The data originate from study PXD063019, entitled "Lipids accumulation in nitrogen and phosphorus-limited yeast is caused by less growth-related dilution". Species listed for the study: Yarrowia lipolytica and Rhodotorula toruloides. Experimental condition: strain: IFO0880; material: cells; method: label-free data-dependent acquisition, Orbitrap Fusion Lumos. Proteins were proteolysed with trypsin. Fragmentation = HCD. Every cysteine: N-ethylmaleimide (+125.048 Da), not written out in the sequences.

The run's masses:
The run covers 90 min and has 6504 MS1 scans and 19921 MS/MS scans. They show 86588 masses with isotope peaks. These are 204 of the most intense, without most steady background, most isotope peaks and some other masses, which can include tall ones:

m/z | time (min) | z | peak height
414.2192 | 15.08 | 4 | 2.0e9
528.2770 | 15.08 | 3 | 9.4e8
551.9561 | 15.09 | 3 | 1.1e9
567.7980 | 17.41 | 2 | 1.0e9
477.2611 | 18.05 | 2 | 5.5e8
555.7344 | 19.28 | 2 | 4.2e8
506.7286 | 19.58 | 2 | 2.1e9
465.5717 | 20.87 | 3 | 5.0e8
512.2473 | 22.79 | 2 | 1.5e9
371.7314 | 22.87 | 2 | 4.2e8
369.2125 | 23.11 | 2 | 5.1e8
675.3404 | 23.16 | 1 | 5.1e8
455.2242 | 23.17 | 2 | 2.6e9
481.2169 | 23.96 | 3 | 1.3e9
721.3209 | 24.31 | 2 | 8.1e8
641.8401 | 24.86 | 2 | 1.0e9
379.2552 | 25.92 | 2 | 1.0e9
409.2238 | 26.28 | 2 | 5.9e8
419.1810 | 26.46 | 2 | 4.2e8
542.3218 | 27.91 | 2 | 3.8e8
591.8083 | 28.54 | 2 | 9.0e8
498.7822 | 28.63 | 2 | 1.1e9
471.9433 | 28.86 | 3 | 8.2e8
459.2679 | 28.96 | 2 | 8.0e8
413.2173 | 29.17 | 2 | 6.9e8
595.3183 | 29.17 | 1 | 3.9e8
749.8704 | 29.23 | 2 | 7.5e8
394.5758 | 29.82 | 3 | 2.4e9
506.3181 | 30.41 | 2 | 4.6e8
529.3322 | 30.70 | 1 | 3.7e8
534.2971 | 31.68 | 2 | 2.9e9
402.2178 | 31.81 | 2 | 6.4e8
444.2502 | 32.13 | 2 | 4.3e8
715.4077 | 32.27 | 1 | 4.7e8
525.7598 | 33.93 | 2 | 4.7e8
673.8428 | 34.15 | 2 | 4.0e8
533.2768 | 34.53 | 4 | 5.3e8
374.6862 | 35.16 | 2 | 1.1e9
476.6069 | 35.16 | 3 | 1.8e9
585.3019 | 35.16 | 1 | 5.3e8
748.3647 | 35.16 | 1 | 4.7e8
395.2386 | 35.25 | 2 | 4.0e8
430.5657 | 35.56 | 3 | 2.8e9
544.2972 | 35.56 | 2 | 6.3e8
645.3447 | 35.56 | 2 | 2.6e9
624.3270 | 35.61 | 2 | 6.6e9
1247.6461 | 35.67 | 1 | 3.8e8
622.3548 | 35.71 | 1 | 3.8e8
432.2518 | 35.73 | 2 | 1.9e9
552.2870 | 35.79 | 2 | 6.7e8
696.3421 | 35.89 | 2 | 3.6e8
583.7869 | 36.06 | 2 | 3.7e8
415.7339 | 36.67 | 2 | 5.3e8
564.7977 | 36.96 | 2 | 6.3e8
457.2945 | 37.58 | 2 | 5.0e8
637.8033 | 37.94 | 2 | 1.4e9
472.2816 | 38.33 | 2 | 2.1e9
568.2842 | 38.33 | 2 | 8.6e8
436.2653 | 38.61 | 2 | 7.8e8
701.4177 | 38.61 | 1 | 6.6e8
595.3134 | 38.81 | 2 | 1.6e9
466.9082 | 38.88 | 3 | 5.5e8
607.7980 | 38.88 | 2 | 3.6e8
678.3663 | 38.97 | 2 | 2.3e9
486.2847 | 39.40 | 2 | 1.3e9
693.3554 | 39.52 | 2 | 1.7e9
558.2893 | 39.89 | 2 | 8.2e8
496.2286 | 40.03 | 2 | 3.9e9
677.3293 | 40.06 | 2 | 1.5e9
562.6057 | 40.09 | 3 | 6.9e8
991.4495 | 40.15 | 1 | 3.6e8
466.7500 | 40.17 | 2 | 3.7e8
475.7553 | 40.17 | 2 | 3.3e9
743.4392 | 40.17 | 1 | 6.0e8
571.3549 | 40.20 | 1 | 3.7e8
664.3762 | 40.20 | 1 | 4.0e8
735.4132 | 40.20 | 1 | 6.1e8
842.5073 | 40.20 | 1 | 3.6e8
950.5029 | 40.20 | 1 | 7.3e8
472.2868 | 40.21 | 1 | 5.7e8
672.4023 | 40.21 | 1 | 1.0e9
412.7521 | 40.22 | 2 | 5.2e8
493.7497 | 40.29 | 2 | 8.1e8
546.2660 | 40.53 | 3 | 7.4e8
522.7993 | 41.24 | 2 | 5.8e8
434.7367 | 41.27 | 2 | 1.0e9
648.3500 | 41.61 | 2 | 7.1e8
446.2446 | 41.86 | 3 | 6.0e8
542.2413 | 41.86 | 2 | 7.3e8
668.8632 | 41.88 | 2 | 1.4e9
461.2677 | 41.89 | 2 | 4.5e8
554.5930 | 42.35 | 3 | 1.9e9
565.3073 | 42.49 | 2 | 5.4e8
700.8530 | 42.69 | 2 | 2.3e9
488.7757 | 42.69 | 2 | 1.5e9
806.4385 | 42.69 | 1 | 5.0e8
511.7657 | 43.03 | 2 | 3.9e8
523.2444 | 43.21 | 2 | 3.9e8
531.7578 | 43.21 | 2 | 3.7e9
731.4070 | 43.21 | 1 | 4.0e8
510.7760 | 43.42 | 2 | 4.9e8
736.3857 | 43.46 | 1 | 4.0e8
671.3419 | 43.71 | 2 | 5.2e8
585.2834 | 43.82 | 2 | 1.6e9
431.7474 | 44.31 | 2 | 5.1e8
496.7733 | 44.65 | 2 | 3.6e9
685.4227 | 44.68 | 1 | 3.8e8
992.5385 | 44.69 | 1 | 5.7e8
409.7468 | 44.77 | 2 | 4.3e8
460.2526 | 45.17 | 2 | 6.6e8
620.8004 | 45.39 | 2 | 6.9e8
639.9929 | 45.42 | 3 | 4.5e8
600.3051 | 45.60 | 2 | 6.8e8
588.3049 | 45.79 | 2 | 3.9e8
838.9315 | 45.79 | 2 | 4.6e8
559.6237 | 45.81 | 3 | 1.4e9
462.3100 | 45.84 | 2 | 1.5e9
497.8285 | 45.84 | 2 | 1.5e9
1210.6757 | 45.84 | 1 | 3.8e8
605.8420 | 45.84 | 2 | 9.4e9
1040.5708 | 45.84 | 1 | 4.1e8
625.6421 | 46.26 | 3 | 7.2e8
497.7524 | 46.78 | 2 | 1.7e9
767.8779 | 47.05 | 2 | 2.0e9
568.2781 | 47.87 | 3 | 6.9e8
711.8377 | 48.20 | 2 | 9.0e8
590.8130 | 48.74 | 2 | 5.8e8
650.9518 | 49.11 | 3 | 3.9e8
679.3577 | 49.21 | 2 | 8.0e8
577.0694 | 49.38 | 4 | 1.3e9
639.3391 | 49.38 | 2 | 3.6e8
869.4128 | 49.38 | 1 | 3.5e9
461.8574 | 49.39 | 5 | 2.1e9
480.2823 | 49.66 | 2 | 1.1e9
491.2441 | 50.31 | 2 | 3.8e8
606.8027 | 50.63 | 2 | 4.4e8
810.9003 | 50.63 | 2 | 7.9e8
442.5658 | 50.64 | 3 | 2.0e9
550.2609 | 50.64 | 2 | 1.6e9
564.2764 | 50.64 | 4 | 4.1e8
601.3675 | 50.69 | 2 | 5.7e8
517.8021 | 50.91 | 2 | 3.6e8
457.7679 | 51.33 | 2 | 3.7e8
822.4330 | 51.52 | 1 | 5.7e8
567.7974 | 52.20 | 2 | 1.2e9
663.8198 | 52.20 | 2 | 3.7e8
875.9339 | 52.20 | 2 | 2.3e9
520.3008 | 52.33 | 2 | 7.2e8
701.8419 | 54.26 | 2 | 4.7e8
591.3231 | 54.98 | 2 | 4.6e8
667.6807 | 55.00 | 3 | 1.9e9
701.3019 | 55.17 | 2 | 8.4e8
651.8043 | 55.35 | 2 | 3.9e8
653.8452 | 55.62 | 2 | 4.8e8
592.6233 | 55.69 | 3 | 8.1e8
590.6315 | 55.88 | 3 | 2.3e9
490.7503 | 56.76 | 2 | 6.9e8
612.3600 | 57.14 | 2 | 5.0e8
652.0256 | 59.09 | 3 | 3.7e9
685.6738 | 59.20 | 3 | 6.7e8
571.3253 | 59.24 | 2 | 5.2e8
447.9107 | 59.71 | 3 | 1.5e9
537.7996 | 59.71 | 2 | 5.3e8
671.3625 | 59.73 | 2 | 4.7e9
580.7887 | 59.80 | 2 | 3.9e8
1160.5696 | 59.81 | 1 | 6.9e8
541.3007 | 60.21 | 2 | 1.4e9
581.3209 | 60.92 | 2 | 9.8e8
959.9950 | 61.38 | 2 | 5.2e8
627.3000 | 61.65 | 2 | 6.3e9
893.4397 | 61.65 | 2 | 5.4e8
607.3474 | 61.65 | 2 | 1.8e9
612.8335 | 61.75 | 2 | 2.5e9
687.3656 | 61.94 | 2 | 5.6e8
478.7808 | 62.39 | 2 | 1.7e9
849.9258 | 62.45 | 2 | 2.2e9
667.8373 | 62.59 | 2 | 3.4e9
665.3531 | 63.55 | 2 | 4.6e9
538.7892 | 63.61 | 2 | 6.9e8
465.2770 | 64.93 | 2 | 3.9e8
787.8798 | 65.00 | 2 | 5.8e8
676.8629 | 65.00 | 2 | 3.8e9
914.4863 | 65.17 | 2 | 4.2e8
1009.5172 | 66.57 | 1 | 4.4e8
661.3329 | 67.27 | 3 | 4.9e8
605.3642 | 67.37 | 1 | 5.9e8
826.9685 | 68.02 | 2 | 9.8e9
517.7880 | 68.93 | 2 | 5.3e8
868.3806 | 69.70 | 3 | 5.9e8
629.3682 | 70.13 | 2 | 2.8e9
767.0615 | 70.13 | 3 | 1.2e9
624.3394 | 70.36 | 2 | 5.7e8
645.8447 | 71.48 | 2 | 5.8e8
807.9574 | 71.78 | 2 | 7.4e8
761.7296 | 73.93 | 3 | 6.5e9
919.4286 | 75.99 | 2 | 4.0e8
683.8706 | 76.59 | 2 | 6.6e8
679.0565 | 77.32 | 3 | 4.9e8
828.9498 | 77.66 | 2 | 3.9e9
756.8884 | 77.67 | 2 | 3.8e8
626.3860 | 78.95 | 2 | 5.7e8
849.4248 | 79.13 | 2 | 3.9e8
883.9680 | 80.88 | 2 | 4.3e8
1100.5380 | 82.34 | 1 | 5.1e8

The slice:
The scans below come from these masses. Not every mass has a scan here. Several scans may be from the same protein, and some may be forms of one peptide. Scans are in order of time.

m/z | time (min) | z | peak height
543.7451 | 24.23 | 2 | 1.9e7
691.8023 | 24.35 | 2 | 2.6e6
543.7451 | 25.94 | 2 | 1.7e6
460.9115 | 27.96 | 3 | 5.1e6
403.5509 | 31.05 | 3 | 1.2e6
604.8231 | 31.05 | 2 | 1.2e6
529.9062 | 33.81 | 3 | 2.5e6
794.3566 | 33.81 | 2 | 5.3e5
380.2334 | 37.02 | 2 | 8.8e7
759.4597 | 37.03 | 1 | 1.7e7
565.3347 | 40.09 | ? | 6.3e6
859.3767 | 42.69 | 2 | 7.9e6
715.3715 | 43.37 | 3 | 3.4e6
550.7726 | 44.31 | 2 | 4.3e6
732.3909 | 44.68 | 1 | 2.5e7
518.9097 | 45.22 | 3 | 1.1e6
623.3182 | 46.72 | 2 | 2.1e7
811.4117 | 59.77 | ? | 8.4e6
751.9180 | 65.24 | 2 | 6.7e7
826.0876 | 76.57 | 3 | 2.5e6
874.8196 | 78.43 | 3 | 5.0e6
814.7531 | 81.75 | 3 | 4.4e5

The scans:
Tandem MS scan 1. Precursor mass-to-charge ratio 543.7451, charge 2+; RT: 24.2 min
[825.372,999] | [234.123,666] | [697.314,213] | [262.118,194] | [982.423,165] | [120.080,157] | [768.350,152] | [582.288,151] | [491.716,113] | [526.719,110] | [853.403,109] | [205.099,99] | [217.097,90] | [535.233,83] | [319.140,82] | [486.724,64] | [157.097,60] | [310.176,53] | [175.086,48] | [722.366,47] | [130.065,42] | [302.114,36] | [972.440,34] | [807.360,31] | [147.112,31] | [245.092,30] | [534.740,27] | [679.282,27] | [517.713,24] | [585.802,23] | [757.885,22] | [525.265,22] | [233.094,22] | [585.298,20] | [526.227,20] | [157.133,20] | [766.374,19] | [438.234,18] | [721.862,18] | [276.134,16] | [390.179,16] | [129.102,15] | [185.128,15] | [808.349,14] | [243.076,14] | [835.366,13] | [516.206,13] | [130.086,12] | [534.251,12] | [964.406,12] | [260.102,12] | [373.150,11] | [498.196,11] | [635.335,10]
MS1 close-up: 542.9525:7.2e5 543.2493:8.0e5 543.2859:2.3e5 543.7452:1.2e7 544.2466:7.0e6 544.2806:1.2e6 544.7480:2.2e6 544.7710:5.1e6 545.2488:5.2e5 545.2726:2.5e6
Proposed peptide: NFGADGSQYK
Confidence: almost certain, 99%
Peak labels: 147.112 y1; 310.176 y2; 438.234 y3; 525.265 y4; 582.288 y5; 697.314 y6; 768.350 y7; 825.372 y8; 972.440 y9; 486.724 y9^2; 262.118 b2; 319.140 b3; 390.179 b4; 129.102 y1-H2O; 130.086 y1-NH3; 807.360 y8-H2O; 808.349 y8-NH3; 245.092 b2-NH3; 302.114 b3-NH3; 373.150 b4-NH3; 234.123 a2; 534.740 precursor-H2O^2; 535.233 precursor-NH3^2; 276.134 FGA internal; 120.080 imm F

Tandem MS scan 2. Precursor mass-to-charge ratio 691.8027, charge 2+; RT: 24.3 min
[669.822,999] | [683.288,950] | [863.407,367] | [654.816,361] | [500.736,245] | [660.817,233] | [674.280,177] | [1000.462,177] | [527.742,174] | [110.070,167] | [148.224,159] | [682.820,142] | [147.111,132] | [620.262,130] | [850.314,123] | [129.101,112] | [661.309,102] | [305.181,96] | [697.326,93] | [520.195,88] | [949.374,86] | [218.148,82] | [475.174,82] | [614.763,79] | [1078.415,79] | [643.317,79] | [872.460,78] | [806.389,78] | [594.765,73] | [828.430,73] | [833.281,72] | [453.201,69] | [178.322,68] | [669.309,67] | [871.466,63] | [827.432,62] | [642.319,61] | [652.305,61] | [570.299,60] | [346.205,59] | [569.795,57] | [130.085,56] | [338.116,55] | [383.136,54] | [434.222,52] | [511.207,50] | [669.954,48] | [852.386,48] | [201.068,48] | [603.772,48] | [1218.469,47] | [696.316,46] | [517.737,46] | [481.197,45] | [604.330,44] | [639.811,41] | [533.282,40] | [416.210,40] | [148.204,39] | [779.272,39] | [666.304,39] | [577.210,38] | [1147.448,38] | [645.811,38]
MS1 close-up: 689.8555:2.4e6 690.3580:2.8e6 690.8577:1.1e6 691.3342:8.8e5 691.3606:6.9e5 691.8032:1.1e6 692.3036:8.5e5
Proposed peptide: no peptide assigned

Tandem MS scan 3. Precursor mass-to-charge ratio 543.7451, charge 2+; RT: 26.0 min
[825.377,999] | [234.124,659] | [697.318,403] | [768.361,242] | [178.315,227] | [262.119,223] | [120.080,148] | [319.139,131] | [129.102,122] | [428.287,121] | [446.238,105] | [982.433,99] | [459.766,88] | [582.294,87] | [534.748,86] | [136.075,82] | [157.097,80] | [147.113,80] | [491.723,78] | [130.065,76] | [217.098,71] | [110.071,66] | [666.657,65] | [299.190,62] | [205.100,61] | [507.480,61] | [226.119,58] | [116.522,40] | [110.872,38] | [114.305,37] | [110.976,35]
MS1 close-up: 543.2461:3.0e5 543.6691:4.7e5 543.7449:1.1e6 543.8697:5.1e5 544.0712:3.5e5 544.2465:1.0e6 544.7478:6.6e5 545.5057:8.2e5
Same precursor as scan 1, but 2 min later. Recurring here: that scan's b2, b3, y1, y5, y6, y7 and y8.
Proposed peptide: NFGADGSQYK
Confidence: almost certain, 99%
Peak labels: 147.113 y1; 582.294 y5; 697.318 y6; 768.361 y7; 825.377 y8; 262.119 b2; 319.139 b3; 129.102 y1-H2O; 234.124 a2; 534.748 precursor-H2O^2; 205.100 FG internal; 120.080 imm F; 136.075 imm Y

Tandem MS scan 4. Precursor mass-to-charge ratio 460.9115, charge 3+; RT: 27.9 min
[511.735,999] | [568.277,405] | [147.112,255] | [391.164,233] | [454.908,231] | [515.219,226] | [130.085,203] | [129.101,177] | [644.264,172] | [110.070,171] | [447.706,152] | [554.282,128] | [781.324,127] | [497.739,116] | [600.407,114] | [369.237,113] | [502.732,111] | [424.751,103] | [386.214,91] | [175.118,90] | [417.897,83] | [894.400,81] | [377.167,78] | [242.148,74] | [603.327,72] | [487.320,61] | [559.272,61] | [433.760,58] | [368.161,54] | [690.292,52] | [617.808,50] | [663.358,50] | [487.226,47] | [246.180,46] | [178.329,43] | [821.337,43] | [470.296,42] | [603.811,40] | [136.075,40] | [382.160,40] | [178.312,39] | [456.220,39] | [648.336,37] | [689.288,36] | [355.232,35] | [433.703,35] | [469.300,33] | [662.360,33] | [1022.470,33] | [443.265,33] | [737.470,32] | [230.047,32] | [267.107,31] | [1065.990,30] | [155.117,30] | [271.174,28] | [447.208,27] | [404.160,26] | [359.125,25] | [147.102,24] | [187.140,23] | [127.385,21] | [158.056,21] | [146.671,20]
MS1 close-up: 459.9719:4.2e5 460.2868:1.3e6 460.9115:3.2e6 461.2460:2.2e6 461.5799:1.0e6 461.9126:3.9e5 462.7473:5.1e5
Proposed peptide: ERNDEHIQLVK
Confidence: almost certain, 99%
Peak labels: 147.112 y1; 246.180 y2; 487.320 y4; 600.407 y5; 737.470 y6; 369.237 y6^2; 433.760 y7^2; 417.897 y10^3; 515.219 b4; 644.264 b5; 781.324 b6; 391.164 b6^2; 894.400 b7; 447.706 b7^2; 1022.470 b8; 511.735 b8^2; 568.277 b9^2; 617.808 b10^2; 129.101 y1-H2O; 130.085 y1-NH3; 470.296 y4-NH3; 424.751 y7-H2O^2; 382.160 b6-H2O^2; 502.732 b8-H2O^2; 559.272 b9-H2O^2; 487.226 a4; 454.908 precursor-H2O^3; 242.148 IQ internal; 267.107 EH internal; 355.232 IQL internal; 110.070 imm H

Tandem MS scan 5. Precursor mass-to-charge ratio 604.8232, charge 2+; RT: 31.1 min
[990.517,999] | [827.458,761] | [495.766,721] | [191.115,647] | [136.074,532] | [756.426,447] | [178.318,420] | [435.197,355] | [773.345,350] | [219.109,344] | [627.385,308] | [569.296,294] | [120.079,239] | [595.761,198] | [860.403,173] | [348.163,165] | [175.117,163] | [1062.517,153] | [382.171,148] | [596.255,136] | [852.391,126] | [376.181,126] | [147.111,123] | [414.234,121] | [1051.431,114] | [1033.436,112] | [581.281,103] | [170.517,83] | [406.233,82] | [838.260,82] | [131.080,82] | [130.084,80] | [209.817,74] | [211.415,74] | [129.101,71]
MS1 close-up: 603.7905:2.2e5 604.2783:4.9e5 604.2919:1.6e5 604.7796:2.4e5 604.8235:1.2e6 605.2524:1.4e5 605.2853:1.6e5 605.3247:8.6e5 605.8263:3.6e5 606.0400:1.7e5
Proposed peptide: AFYAENRPLK
Confidence: almost certain, 99%
Peak labels: 147.111 y1; 627.385 y5; 756.426 y6; 827.458 y7; 414.234 y7^2; 990.517 y8; 495.766 y8^2; 569.296 y9^2; 219.109 b2; 382.171 b3; 852.391 b7; 1062.517 b9; 129.101 y1-H2O; 130.084 y1-NH3; 435.197 b4-H2O; 191.115 a2; 120.079 imm F; 136.074 imm Y

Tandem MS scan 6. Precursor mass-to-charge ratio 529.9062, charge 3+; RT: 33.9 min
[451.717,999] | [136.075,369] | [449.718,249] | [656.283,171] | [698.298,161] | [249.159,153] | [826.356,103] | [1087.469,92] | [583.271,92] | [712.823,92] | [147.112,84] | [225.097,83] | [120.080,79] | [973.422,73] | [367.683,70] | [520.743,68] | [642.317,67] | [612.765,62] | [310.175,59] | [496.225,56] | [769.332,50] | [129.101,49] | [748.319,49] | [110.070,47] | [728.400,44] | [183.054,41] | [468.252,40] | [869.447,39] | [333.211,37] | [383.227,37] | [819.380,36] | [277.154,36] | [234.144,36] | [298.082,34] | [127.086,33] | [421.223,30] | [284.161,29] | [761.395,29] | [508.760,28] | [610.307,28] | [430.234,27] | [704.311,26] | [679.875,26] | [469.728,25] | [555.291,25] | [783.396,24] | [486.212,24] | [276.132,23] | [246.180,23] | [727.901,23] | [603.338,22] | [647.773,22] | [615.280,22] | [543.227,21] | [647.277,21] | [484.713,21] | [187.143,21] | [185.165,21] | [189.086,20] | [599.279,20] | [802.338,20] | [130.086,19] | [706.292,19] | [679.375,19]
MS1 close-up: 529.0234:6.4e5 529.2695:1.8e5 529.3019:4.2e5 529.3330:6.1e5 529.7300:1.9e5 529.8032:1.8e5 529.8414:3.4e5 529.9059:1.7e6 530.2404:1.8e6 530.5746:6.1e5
Proposed peptide: YLSHNFGADGSQ[Deamidated]YK
Confidence: highly likely, 95%
Peak labels: 147.112 y1; 310.175 y2; 583.271 y5; 698.298 y6; 769.332 y7; 826.356 y8; 973.422 y9; 1087.469 y10; 612.765 y11^2; 656.283 y12^2; 712.823 y13^2; 277.154 b2; 615.280 b5; 819.380 b7; 129.101 y1-H2O; 130.086 y1-NH3; 647.277 y12-H2O^2; 647.773 y12-NH3^2; 704.311 y13-NH3^2; 249.159 a2; 225.097 SH internal; 276.132 FGA internal; 486.212 SHNF internal; 110.070 imm H; 120.080 imm F; 136.075 imm Y

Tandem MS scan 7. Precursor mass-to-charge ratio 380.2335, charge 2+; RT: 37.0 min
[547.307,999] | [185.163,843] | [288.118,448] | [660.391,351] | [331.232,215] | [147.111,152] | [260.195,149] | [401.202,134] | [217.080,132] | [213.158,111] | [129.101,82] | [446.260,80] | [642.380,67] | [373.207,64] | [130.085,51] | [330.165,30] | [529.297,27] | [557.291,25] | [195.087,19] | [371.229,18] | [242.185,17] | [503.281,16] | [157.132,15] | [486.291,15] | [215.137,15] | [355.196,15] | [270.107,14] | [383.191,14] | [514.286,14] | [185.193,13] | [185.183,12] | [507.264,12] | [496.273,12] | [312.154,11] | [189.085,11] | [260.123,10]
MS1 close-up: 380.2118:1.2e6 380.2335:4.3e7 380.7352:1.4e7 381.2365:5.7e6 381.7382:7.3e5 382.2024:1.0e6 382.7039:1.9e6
Proposed peptide: VITDALK
Confidence: almost certain, 98%
Peak labels: 147.111 y1; 260.195 y2; 331.232 y3; 446.260 y4; 547.307 y5; 660.391 y6; 213.158 b2; 129.101 y1-H2O; 130.085 y1-NH3; 242.185 y2-H2O; 529.297 y5-H2O; 642.380 y6-H2O; 185.163 a2; 371.229 precursor-H2O^2; 189.085 TD-CO internal; 215.137 IT internal; 217.080 TD internal; 270.107 TDA-H2O internal; 288.118 TDA internal; 312.154 ITD-H2O internal; 330.165 ITD internal; 401.202 ITDA internal

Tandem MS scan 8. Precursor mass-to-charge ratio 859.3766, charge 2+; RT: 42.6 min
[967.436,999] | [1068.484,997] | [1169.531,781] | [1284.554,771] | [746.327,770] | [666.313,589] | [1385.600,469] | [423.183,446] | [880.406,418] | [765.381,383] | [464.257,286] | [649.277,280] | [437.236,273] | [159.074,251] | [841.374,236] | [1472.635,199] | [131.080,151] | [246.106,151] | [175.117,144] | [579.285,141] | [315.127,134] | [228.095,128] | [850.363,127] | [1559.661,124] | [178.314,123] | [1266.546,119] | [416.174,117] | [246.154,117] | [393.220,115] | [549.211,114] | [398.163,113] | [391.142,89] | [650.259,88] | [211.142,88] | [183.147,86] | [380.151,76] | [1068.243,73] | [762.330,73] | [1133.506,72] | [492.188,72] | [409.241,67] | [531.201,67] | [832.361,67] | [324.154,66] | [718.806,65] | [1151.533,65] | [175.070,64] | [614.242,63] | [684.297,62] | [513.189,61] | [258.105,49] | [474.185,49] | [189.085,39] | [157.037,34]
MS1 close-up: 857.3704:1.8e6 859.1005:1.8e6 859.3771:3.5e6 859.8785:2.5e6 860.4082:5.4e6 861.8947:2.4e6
Proposed peptide: SASSTDTTSDVSDAFAR
Confidence: almost certain, 99%
Peak labels: 175.117 y1; 246.154 y2; 393.220 y3; 464.257 y4; 579.285 y5; 666.313 y6; 765.381 y7; 880.406 y8; 967.436 y9; 1068.484 y10; 1169.531 y11; 1284.554 y12; 1385.600 y13; 1472.635 y14; 1559.661 y15; 159.074 b2; 246.106 b3; 549.211 b6; 650.259 b7; 1266.546 y12-H2O; 684.297 y13-H2O^2; 228.095 b3-H2O; 315.127 b4-H2O; 416.174 b5-H2O; 531.201 b6-H2O; 131.080 a2; 850.363 precursor-H2O^2; 175.070 SS internal; 189.085 ST internal; 391.142 SSTD internal

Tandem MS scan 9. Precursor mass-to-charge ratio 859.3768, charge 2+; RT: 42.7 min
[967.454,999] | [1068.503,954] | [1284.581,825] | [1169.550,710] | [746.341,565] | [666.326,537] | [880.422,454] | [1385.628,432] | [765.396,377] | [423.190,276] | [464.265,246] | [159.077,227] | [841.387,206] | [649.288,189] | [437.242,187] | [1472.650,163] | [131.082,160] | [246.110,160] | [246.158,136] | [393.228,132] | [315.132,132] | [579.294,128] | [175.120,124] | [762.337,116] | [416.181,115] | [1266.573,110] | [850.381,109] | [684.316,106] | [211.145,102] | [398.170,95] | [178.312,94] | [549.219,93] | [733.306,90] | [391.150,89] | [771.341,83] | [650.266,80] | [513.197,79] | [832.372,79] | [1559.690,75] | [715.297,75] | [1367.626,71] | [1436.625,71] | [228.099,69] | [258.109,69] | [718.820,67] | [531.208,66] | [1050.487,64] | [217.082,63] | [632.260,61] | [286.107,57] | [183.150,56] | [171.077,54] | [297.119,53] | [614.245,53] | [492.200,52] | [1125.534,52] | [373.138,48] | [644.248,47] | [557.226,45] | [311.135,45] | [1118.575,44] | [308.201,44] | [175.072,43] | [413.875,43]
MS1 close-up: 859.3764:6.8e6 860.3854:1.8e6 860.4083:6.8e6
The same precursor as scan 8 and at about the same time. Recurring here: that scan's y8, y9, y10, y11, y12, y13, y14 and y15.
Proposed peptide: SASSTDTTSDVSDAFAR
Confidence: almost certain, 99%
Peak labels: 175.120 y1; 246.158 y2; 393.228 y3; 464.265 y4; 579.294 y5; 666.326 y6; 765.396 y7; 880.422 y8; 967.454 y9; 1068.503 y10; 1169.550 y11; 1284.581 y12; 1385.628 y13; 1472.650 y14; 1559.690 y15; 159.077 b2; 246.110 b3; 549.219 b6; 650.266 b7; 1050.487 y10-H2O; 1266.573 y12-H2O; 1367.626 y13-H2O; 684.316 y13-H2O^2; 771.341 y15-H2O^2; 228.099 b3-H2O; 315.132 b4-H2O; 416.181 b5-H2O; 531.208 b6-H2O; 632.260 b7-H2O; 733.306 b8-H2O; 131.082 a2; 850.381 precursor-H2O^2; 175.072 SS internal; 217.082 TD internal; 391.150 SSTD internal

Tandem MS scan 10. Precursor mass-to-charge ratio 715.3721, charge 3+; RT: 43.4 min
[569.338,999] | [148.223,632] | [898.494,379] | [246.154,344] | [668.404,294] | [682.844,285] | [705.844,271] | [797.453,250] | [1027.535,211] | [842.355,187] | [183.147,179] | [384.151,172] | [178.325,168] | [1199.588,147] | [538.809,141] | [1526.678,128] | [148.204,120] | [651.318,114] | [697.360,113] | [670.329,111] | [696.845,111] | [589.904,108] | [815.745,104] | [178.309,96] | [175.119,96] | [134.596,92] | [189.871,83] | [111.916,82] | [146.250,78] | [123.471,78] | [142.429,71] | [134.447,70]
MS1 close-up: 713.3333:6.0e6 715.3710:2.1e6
Proposed peptide: none found

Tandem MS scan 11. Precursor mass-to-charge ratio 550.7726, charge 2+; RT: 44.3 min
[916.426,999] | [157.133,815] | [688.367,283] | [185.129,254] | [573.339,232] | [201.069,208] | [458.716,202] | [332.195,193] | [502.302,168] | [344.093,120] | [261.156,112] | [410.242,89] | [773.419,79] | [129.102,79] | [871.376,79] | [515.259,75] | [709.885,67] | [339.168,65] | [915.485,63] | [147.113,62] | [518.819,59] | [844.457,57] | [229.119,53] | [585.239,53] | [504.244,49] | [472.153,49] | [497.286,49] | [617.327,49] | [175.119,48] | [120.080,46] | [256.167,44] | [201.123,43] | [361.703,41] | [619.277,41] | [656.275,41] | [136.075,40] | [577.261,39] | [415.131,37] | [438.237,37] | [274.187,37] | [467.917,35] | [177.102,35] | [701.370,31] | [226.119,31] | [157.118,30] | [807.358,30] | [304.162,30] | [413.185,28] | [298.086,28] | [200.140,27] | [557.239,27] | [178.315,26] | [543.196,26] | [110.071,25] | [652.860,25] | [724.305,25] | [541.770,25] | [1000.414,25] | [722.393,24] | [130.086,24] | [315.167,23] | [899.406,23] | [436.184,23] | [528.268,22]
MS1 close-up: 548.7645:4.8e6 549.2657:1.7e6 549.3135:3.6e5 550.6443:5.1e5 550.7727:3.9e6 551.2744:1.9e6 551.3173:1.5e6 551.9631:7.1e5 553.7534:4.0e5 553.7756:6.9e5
Proposed peptide: ALCDAGIANK
Confidence: almost certain, 99%
Peak labels: 147.113 y1; 261.156 y2; 332.195 y3; 502.302 y5; 573.339 y6; 688.367 y7; 916.426 y8; 458.716 y8^2; 515.259 y9^2; 185.129 b2; 413.185 b3; 656.275 b6; 129.102 y1-H2O; 130.086 y1-NH3; 315.167 y3-NH3; 899.406 y8-NH3; 157.133 a2; 541.770 precursor-H2O^2; 344.093 CD internal; 415.131 CDA internal; 472.153 CDAG internal

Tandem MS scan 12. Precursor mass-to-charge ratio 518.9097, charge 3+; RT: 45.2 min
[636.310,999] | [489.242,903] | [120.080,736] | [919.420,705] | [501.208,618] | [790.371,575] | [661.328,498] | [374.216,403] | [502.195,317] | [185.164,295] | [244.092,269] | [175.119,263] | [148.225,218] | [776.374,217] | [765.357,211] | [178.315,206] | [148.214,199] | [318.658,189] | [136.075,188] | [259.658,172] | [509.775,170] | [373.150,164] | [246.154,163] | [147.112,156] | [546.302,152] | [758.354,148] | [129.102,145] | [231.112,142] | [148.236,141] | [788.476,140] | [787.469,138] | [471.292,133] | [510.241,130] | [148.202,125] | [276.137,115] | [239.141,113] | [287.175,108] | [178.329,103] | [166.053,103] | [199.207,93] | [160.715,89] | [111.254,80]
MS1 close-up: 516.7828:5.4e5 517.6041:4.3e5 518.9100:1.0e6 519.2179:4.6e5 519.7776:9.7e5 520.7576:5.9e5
Proposed peptide: FREIDEEFDQAR
Confidence: almost certain, 99%
Peak labels: 175.119 y1; 246.154 y2; 374.216 y3; 489.242 y4; 636.310 y5; 318.658 y5^2; 765.357 y6; 546.302 b4; 661.328 b5; 790.371 b6; 919.420 b7; 244.092 DQ internal; 120.080 imm F

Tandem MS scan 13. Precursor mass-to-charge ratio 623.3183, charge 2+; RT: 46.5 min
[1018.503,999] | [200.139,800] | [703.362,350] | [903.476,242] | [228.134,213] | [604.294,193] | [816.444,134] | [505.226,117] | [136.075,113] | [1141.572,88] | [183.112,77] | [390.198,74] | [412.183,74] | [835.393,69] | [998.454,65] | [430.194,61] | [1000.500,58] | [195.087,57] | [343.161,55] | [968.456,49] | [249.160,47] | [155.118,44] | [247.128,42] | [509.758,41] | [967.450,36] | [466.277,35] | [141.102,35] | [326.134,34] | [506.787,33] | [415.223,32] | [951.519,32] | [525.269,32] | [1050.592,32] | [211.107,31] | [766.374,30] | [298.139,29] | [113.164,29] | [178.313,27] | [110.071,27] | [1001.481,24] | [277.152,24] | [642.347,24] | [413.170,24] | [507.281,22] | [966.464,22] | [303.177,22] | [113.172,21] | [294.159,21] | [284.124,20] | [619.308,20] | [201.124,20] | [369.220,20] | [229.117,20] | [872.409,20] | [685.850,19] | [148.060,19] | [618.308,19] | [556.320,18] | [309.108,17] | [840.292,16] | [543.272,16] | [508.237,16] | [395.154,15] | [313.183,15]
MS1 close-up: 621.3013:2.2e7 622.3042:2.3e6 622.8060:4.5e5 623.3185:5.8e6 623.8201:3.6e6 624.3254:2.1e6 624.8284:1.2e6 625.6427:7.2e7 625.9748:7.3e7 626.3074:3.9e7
Proposed peptide: NIDSIVVDNEK
Confidence: almost certain, 99%
Peak labels: 390.198 y3; 505.226 y4; 604.294 y5; 703.362 y6; 816.444 y7; 903.476 y8; 1018.503 y9; 509.758 y9^2; 228.134 b2; 343.161 b3; 430.194 b4; 543.272 b5; 642.347 b6; 1000.500 y9-H2O; 1001.481 y9-NH3; 211.107 b2-NH3; 326.134 b3-NH3; 412.183 b4-H2O; 413.170 b4-NH3; 525.269 b5-H2O; 200.139 a2; 183.112 SI-H2O internal; 201.124 SI internal; 229.117 ID internal

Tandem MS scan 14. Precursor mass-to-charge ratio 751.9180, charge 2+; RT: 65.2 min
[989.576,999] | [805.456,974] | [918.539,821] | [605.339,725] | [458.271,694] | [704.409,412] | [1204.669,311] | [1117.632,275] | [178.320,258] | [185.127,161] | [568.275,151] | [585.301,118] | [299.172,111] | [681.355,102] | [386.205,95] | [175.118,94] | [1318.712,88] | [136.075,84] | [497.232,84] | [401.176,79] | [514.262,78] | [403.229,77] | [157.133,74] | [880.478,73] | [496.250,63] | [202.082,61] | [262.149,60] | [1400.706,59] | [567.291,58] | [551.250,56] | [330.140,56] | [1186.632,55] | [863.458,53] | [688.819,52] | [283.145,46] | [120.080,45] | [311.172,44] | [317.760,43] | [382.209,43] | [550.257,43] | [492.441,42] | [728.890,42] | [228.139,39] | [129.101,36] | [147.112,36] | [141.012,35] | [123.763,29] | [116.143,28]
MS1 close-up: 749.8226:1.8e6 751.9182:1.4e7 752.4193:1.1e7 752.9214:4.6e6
Proposed peptide: LANSQALTVFPVSR
Confidence: almost certain, 99%
Peak labels: 175.118 y1; 262.149 y2; 458.271 y4; 605.339 y5; 704.409 y6; 805.456 y7; 403.229 y7^2; 918.539 y8; 989.576 y9; 1117.632 y10; 1204.669 y11; 1318.712 y12; 185.127 b2; 299.172 b3; 386.205 b4; 514.262 b5; 585.301 b6; 496.250 b5-H2O; 497.232 b5-NH3; 567.291 b6-H2O; 568.275 b6-NH3; 681.355 b7-NH3; 880.478 b9-H2O; 157.133 a2; 202.082 NS internal; 330.140 NSQ internal; 401.176 ANSQ internal; 120.080 imm F

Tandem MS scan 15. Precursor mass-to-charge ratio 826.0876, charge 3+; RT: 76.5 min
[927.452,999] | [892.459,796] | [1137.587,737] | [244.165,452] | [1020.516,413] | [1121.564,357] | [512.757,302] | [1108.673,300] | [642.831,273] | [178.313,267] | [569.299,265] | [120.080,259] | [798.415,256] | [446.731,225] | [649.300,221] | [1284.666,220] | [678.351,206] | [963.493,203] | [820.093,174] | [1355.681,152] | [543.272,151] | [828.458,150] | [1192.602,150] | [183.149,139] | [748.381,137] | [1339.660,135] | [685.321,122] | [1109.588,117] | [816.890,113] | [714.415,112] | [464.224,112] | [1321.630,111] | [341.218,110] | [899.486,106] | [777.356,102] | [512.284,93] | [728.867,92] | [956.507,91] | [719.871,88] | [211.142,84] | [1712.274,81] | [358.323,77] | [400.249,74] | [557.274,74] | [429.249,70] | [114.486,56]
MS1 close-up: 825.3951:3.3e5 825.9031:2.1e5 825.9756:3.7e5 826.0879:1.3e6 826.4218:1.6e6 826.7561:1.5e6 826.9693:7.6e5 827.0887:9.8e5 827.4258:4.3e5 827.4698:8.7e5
Proposed peptide: DGVREQIEPIFATGAPTM[Oxidation]FGVPK
Confidence: almost certain, 99%
Peak labels: 244.165 y2; 400.249 y4; 892.459 y8; 446.731 y8^2; 963.493 y9; 1020.516 y10; 1121.564 y11; 1192.602 y12; 1339.660 y13; 557.274 b5; 685.321 b6; 798.415 b7; 927.452 b8; 464.224 b8^2; 512.757 b9^2; 1137.587 b10; 569.299 b10^2; 1284.666 b11; 642.831 b11^2; 1355.681 b12; 678.351 b12^2; 728.867 b13^2; 828.458 y8-CH4SO; 719.871 b13-H2O^2; 748.381 b14-H2O^2; 1109.588 a10; 820.093 precursor-H2O^3; 183.149 PI-CO internal; 211.142 PI internal; 429.249 PIFA internal; 649.300 PTM[Oxidation]FGV internal; 120.080 imm F

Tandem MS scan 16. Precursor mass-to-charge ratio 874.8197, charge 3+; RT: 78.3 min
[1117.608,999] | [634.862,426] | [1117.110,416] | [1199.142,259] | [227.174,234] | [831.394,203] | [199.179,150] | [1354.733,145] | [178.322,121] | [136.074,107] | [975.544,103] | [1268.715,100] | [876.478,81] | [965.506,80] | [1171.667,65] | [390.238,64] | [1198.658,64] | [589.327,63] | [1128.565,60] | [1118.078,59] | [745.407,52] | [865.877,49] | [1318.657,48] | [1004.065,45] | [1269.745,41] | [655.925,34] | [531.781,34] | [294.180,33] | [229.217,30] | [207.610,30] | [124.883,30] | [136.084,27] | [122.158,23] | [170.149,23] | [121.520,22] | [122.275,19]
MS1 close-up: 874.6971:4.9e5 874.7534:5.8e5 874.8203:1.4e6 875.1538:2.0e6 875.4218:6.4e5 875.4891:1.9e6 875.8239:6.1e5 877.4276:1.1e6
Proposed peptide: ILYPEGSRPLVEPPVVSTVIATER
Confidence: highly likely, 90%
Peak labels: 589.327 y5; 876.478 y8; 975.544 y9; 1171.667 y11; 1268.715 y12; 634.862 y12^2; 1004.065 y19^2; 1117.110 y21^2; 227.174 b2; 390.238 b3; 1354.733 b12; 199.179 a2; 294.180 PPV internal; 136.074 imm Y; 1117.608 y21^2 iso1

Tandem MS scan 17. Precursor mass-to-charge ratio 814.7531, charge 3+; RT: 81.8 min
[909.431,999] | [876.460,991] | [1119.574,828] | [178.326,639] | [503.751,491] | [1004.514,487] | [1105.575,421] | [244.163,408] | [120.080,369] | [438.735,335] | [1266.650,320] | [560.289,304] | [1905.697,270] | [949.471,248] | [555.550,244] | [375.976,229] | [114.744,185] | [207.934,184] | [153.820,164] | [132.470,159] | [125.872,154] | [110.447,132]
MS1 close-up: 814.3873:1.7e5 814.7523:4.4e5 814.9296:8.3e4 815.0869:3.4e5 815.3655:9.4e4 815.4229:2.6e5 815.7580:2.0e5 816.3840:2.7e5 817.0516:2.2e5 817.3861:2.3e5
Proposed peptide: D[Dehydrated]GVREQIEPIFATGAPTMFGVPK
Confidence: less likely, 15%
Other possibilities: DGVRE[Dehydrated]QIEPIFATGAPTMFGVPK [less likely, 10%]; DGVREQIE[Dehydrated]PIFATGAPTMFGVPK [less likely, 10%]; something unlisted [more likely than not, 65%]
These differ only in where the modification sits.
Peak labels (top candidate): 244.163 y2; 876.460 y8; 438.735 y8^2; 1004.514 y10; 1105.575 y11; 909.431 b8; 503.751 b9^2; 1119.574 b10; 560.289 b10^2; 1266.650 b11; 120.080 imm F

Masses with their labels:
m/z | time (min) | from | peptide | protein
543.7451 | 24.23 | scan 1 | NFGADGSQYK | BY PROTMAP: gi|342321713|gb|EGU13645.1| Salivary gland secretion 1 [Rhodotorula glutinis ATCC 204091] (A0A0K3CGB1)
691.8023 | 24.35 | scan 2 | unknown | -
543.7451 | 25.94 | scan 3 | NFGADGSQYK | BY PROTMAP: gi|342321713|gb|EGU13645.1| Salivary gland secretion 1 [Rhodotorula glutinis ATCC 204091] (A0A0K3CGB1)
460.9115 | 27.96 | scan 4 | ERNDEHIQLVK | BY PROTMAP: gi|342321713|gb|EGU13645.1| Salivary gland secretion 1 [Rhodotorula glutinis ATCC 204091] (A0A0K3CGB1)
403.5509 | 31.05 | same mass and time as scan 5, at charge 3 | AFYAENRPLK | Sulfide:quinone oxidoreductase, mitochondrial (A0A2T0ABX1)
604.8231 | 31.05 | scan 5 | AFYAENRPLK | Sulfide:quinone oxidoreductase, mitochondrial (A0A2T0ABX1)
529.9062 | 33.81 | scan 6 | YLSHNFGADGSQ[Deamidated]YK | BY PROTMAP: gi|342321713|gb|EGU13645.1| Salivary gland secretion 1 [Rhodotorula glutinis ATCC 204091] (A0A0K3CGB1)
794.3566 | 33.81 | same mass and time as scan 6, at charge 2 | YLSHNFGADGSQ[Deamidated]YK | BY PROTMAP: gi|342321713|gb|EGU13645.1| Salivary gland secretion 1 [Rhodotorula glutinis ATCC 204091] (A0A0K3CGB1)
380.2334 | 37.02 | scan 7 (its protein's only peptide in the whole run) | VITDALK | cytochrome-b5 reductase (A0A0K3CDE6) (rests on one peptide)
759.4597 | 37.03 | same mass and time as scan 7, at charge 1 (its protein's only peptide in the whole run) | VITDALK | cytochrome-b5 reductase (A0A0K3CDE6) (rests on one peptide)
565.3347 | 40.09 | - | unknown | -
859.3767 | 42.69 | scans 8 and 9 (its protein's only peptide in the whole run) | SASSTDTTSDVSDAFAR | Pre-mRNA-splicing factor cwc22 (A0A2T0AE29) (rests on one peptide)
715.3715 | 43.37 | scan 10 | unknown | -
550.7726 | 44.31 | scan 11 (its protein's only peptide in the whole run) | ALCDAGIANK | TAF13 containing protein (A0A511KMH5) (rests on one peptide)
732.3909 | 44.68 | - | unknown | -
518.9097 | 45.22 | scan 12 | FREIDEEFDQAR | Structural maintenance of chromosomes protein (A0A0K3CPF8)
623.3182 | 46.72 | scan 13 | NIDSIVVDNEK | Structural maintenance of chromosomes protein (A0A0K3CPF8)
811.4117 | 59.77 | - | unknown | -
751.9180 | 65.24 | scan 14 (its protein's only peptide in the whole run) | LANSQALTVFPVSR | FGENESH: predicted gene_9.358 protein (A0A0K3CPN4) (rests on one peptide)
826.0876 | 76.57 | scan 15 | DGVREQIEPIFATGAPTM[Oxidation]FGVPK | Sulfide:quinone oxidoreductase, mitochondrial (A0A2T0ABX1)
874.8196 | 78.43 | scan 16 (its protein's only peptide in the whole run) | ILYPEGSRPLVEPPVVSTVIATER | FGENESH: predicted gene_10.166 protein (A0A0K3CKJ8) (rests on one peptide)
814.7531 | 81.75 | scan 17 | D[Dehydrated]GVREQIEPIFATGAPTMFGVPK (only a guess) | Sulfide:quinone oxidoreductase, mitochondrial (A0A2T0ABX1), if the peptide is right

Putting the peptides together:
- Scans 1, 3, 4 and 6: 3 peptides of BY PROTMAP: gi|342321713|gb|EGU13645.1| Salivary gland secretion 1 [Rhodotorula glutinis ATCC 204091] (FGENESH: predicted gene_3.543, A0A0K3CGB1). These scans cover residues 758-782 of its 840 residues.
- Scans 5 and 15: 2 peptides of Sulfide:quinone oxidoreductase, mitochondrial (AAT19DRAFT_13564, A0A2T0ABX1). These scans cover residues 51-60 and 214-236 of its 450 residues. Scan 17 may belong here too.
- Scans 12 and 13: 2 peptides of Structural maintenance of chromosomes protein (FGENESH: predicted gene_18.26, A0A0K3CPF8). These scans cover residues 581-591 and 1073-1084 of its 1264 residues.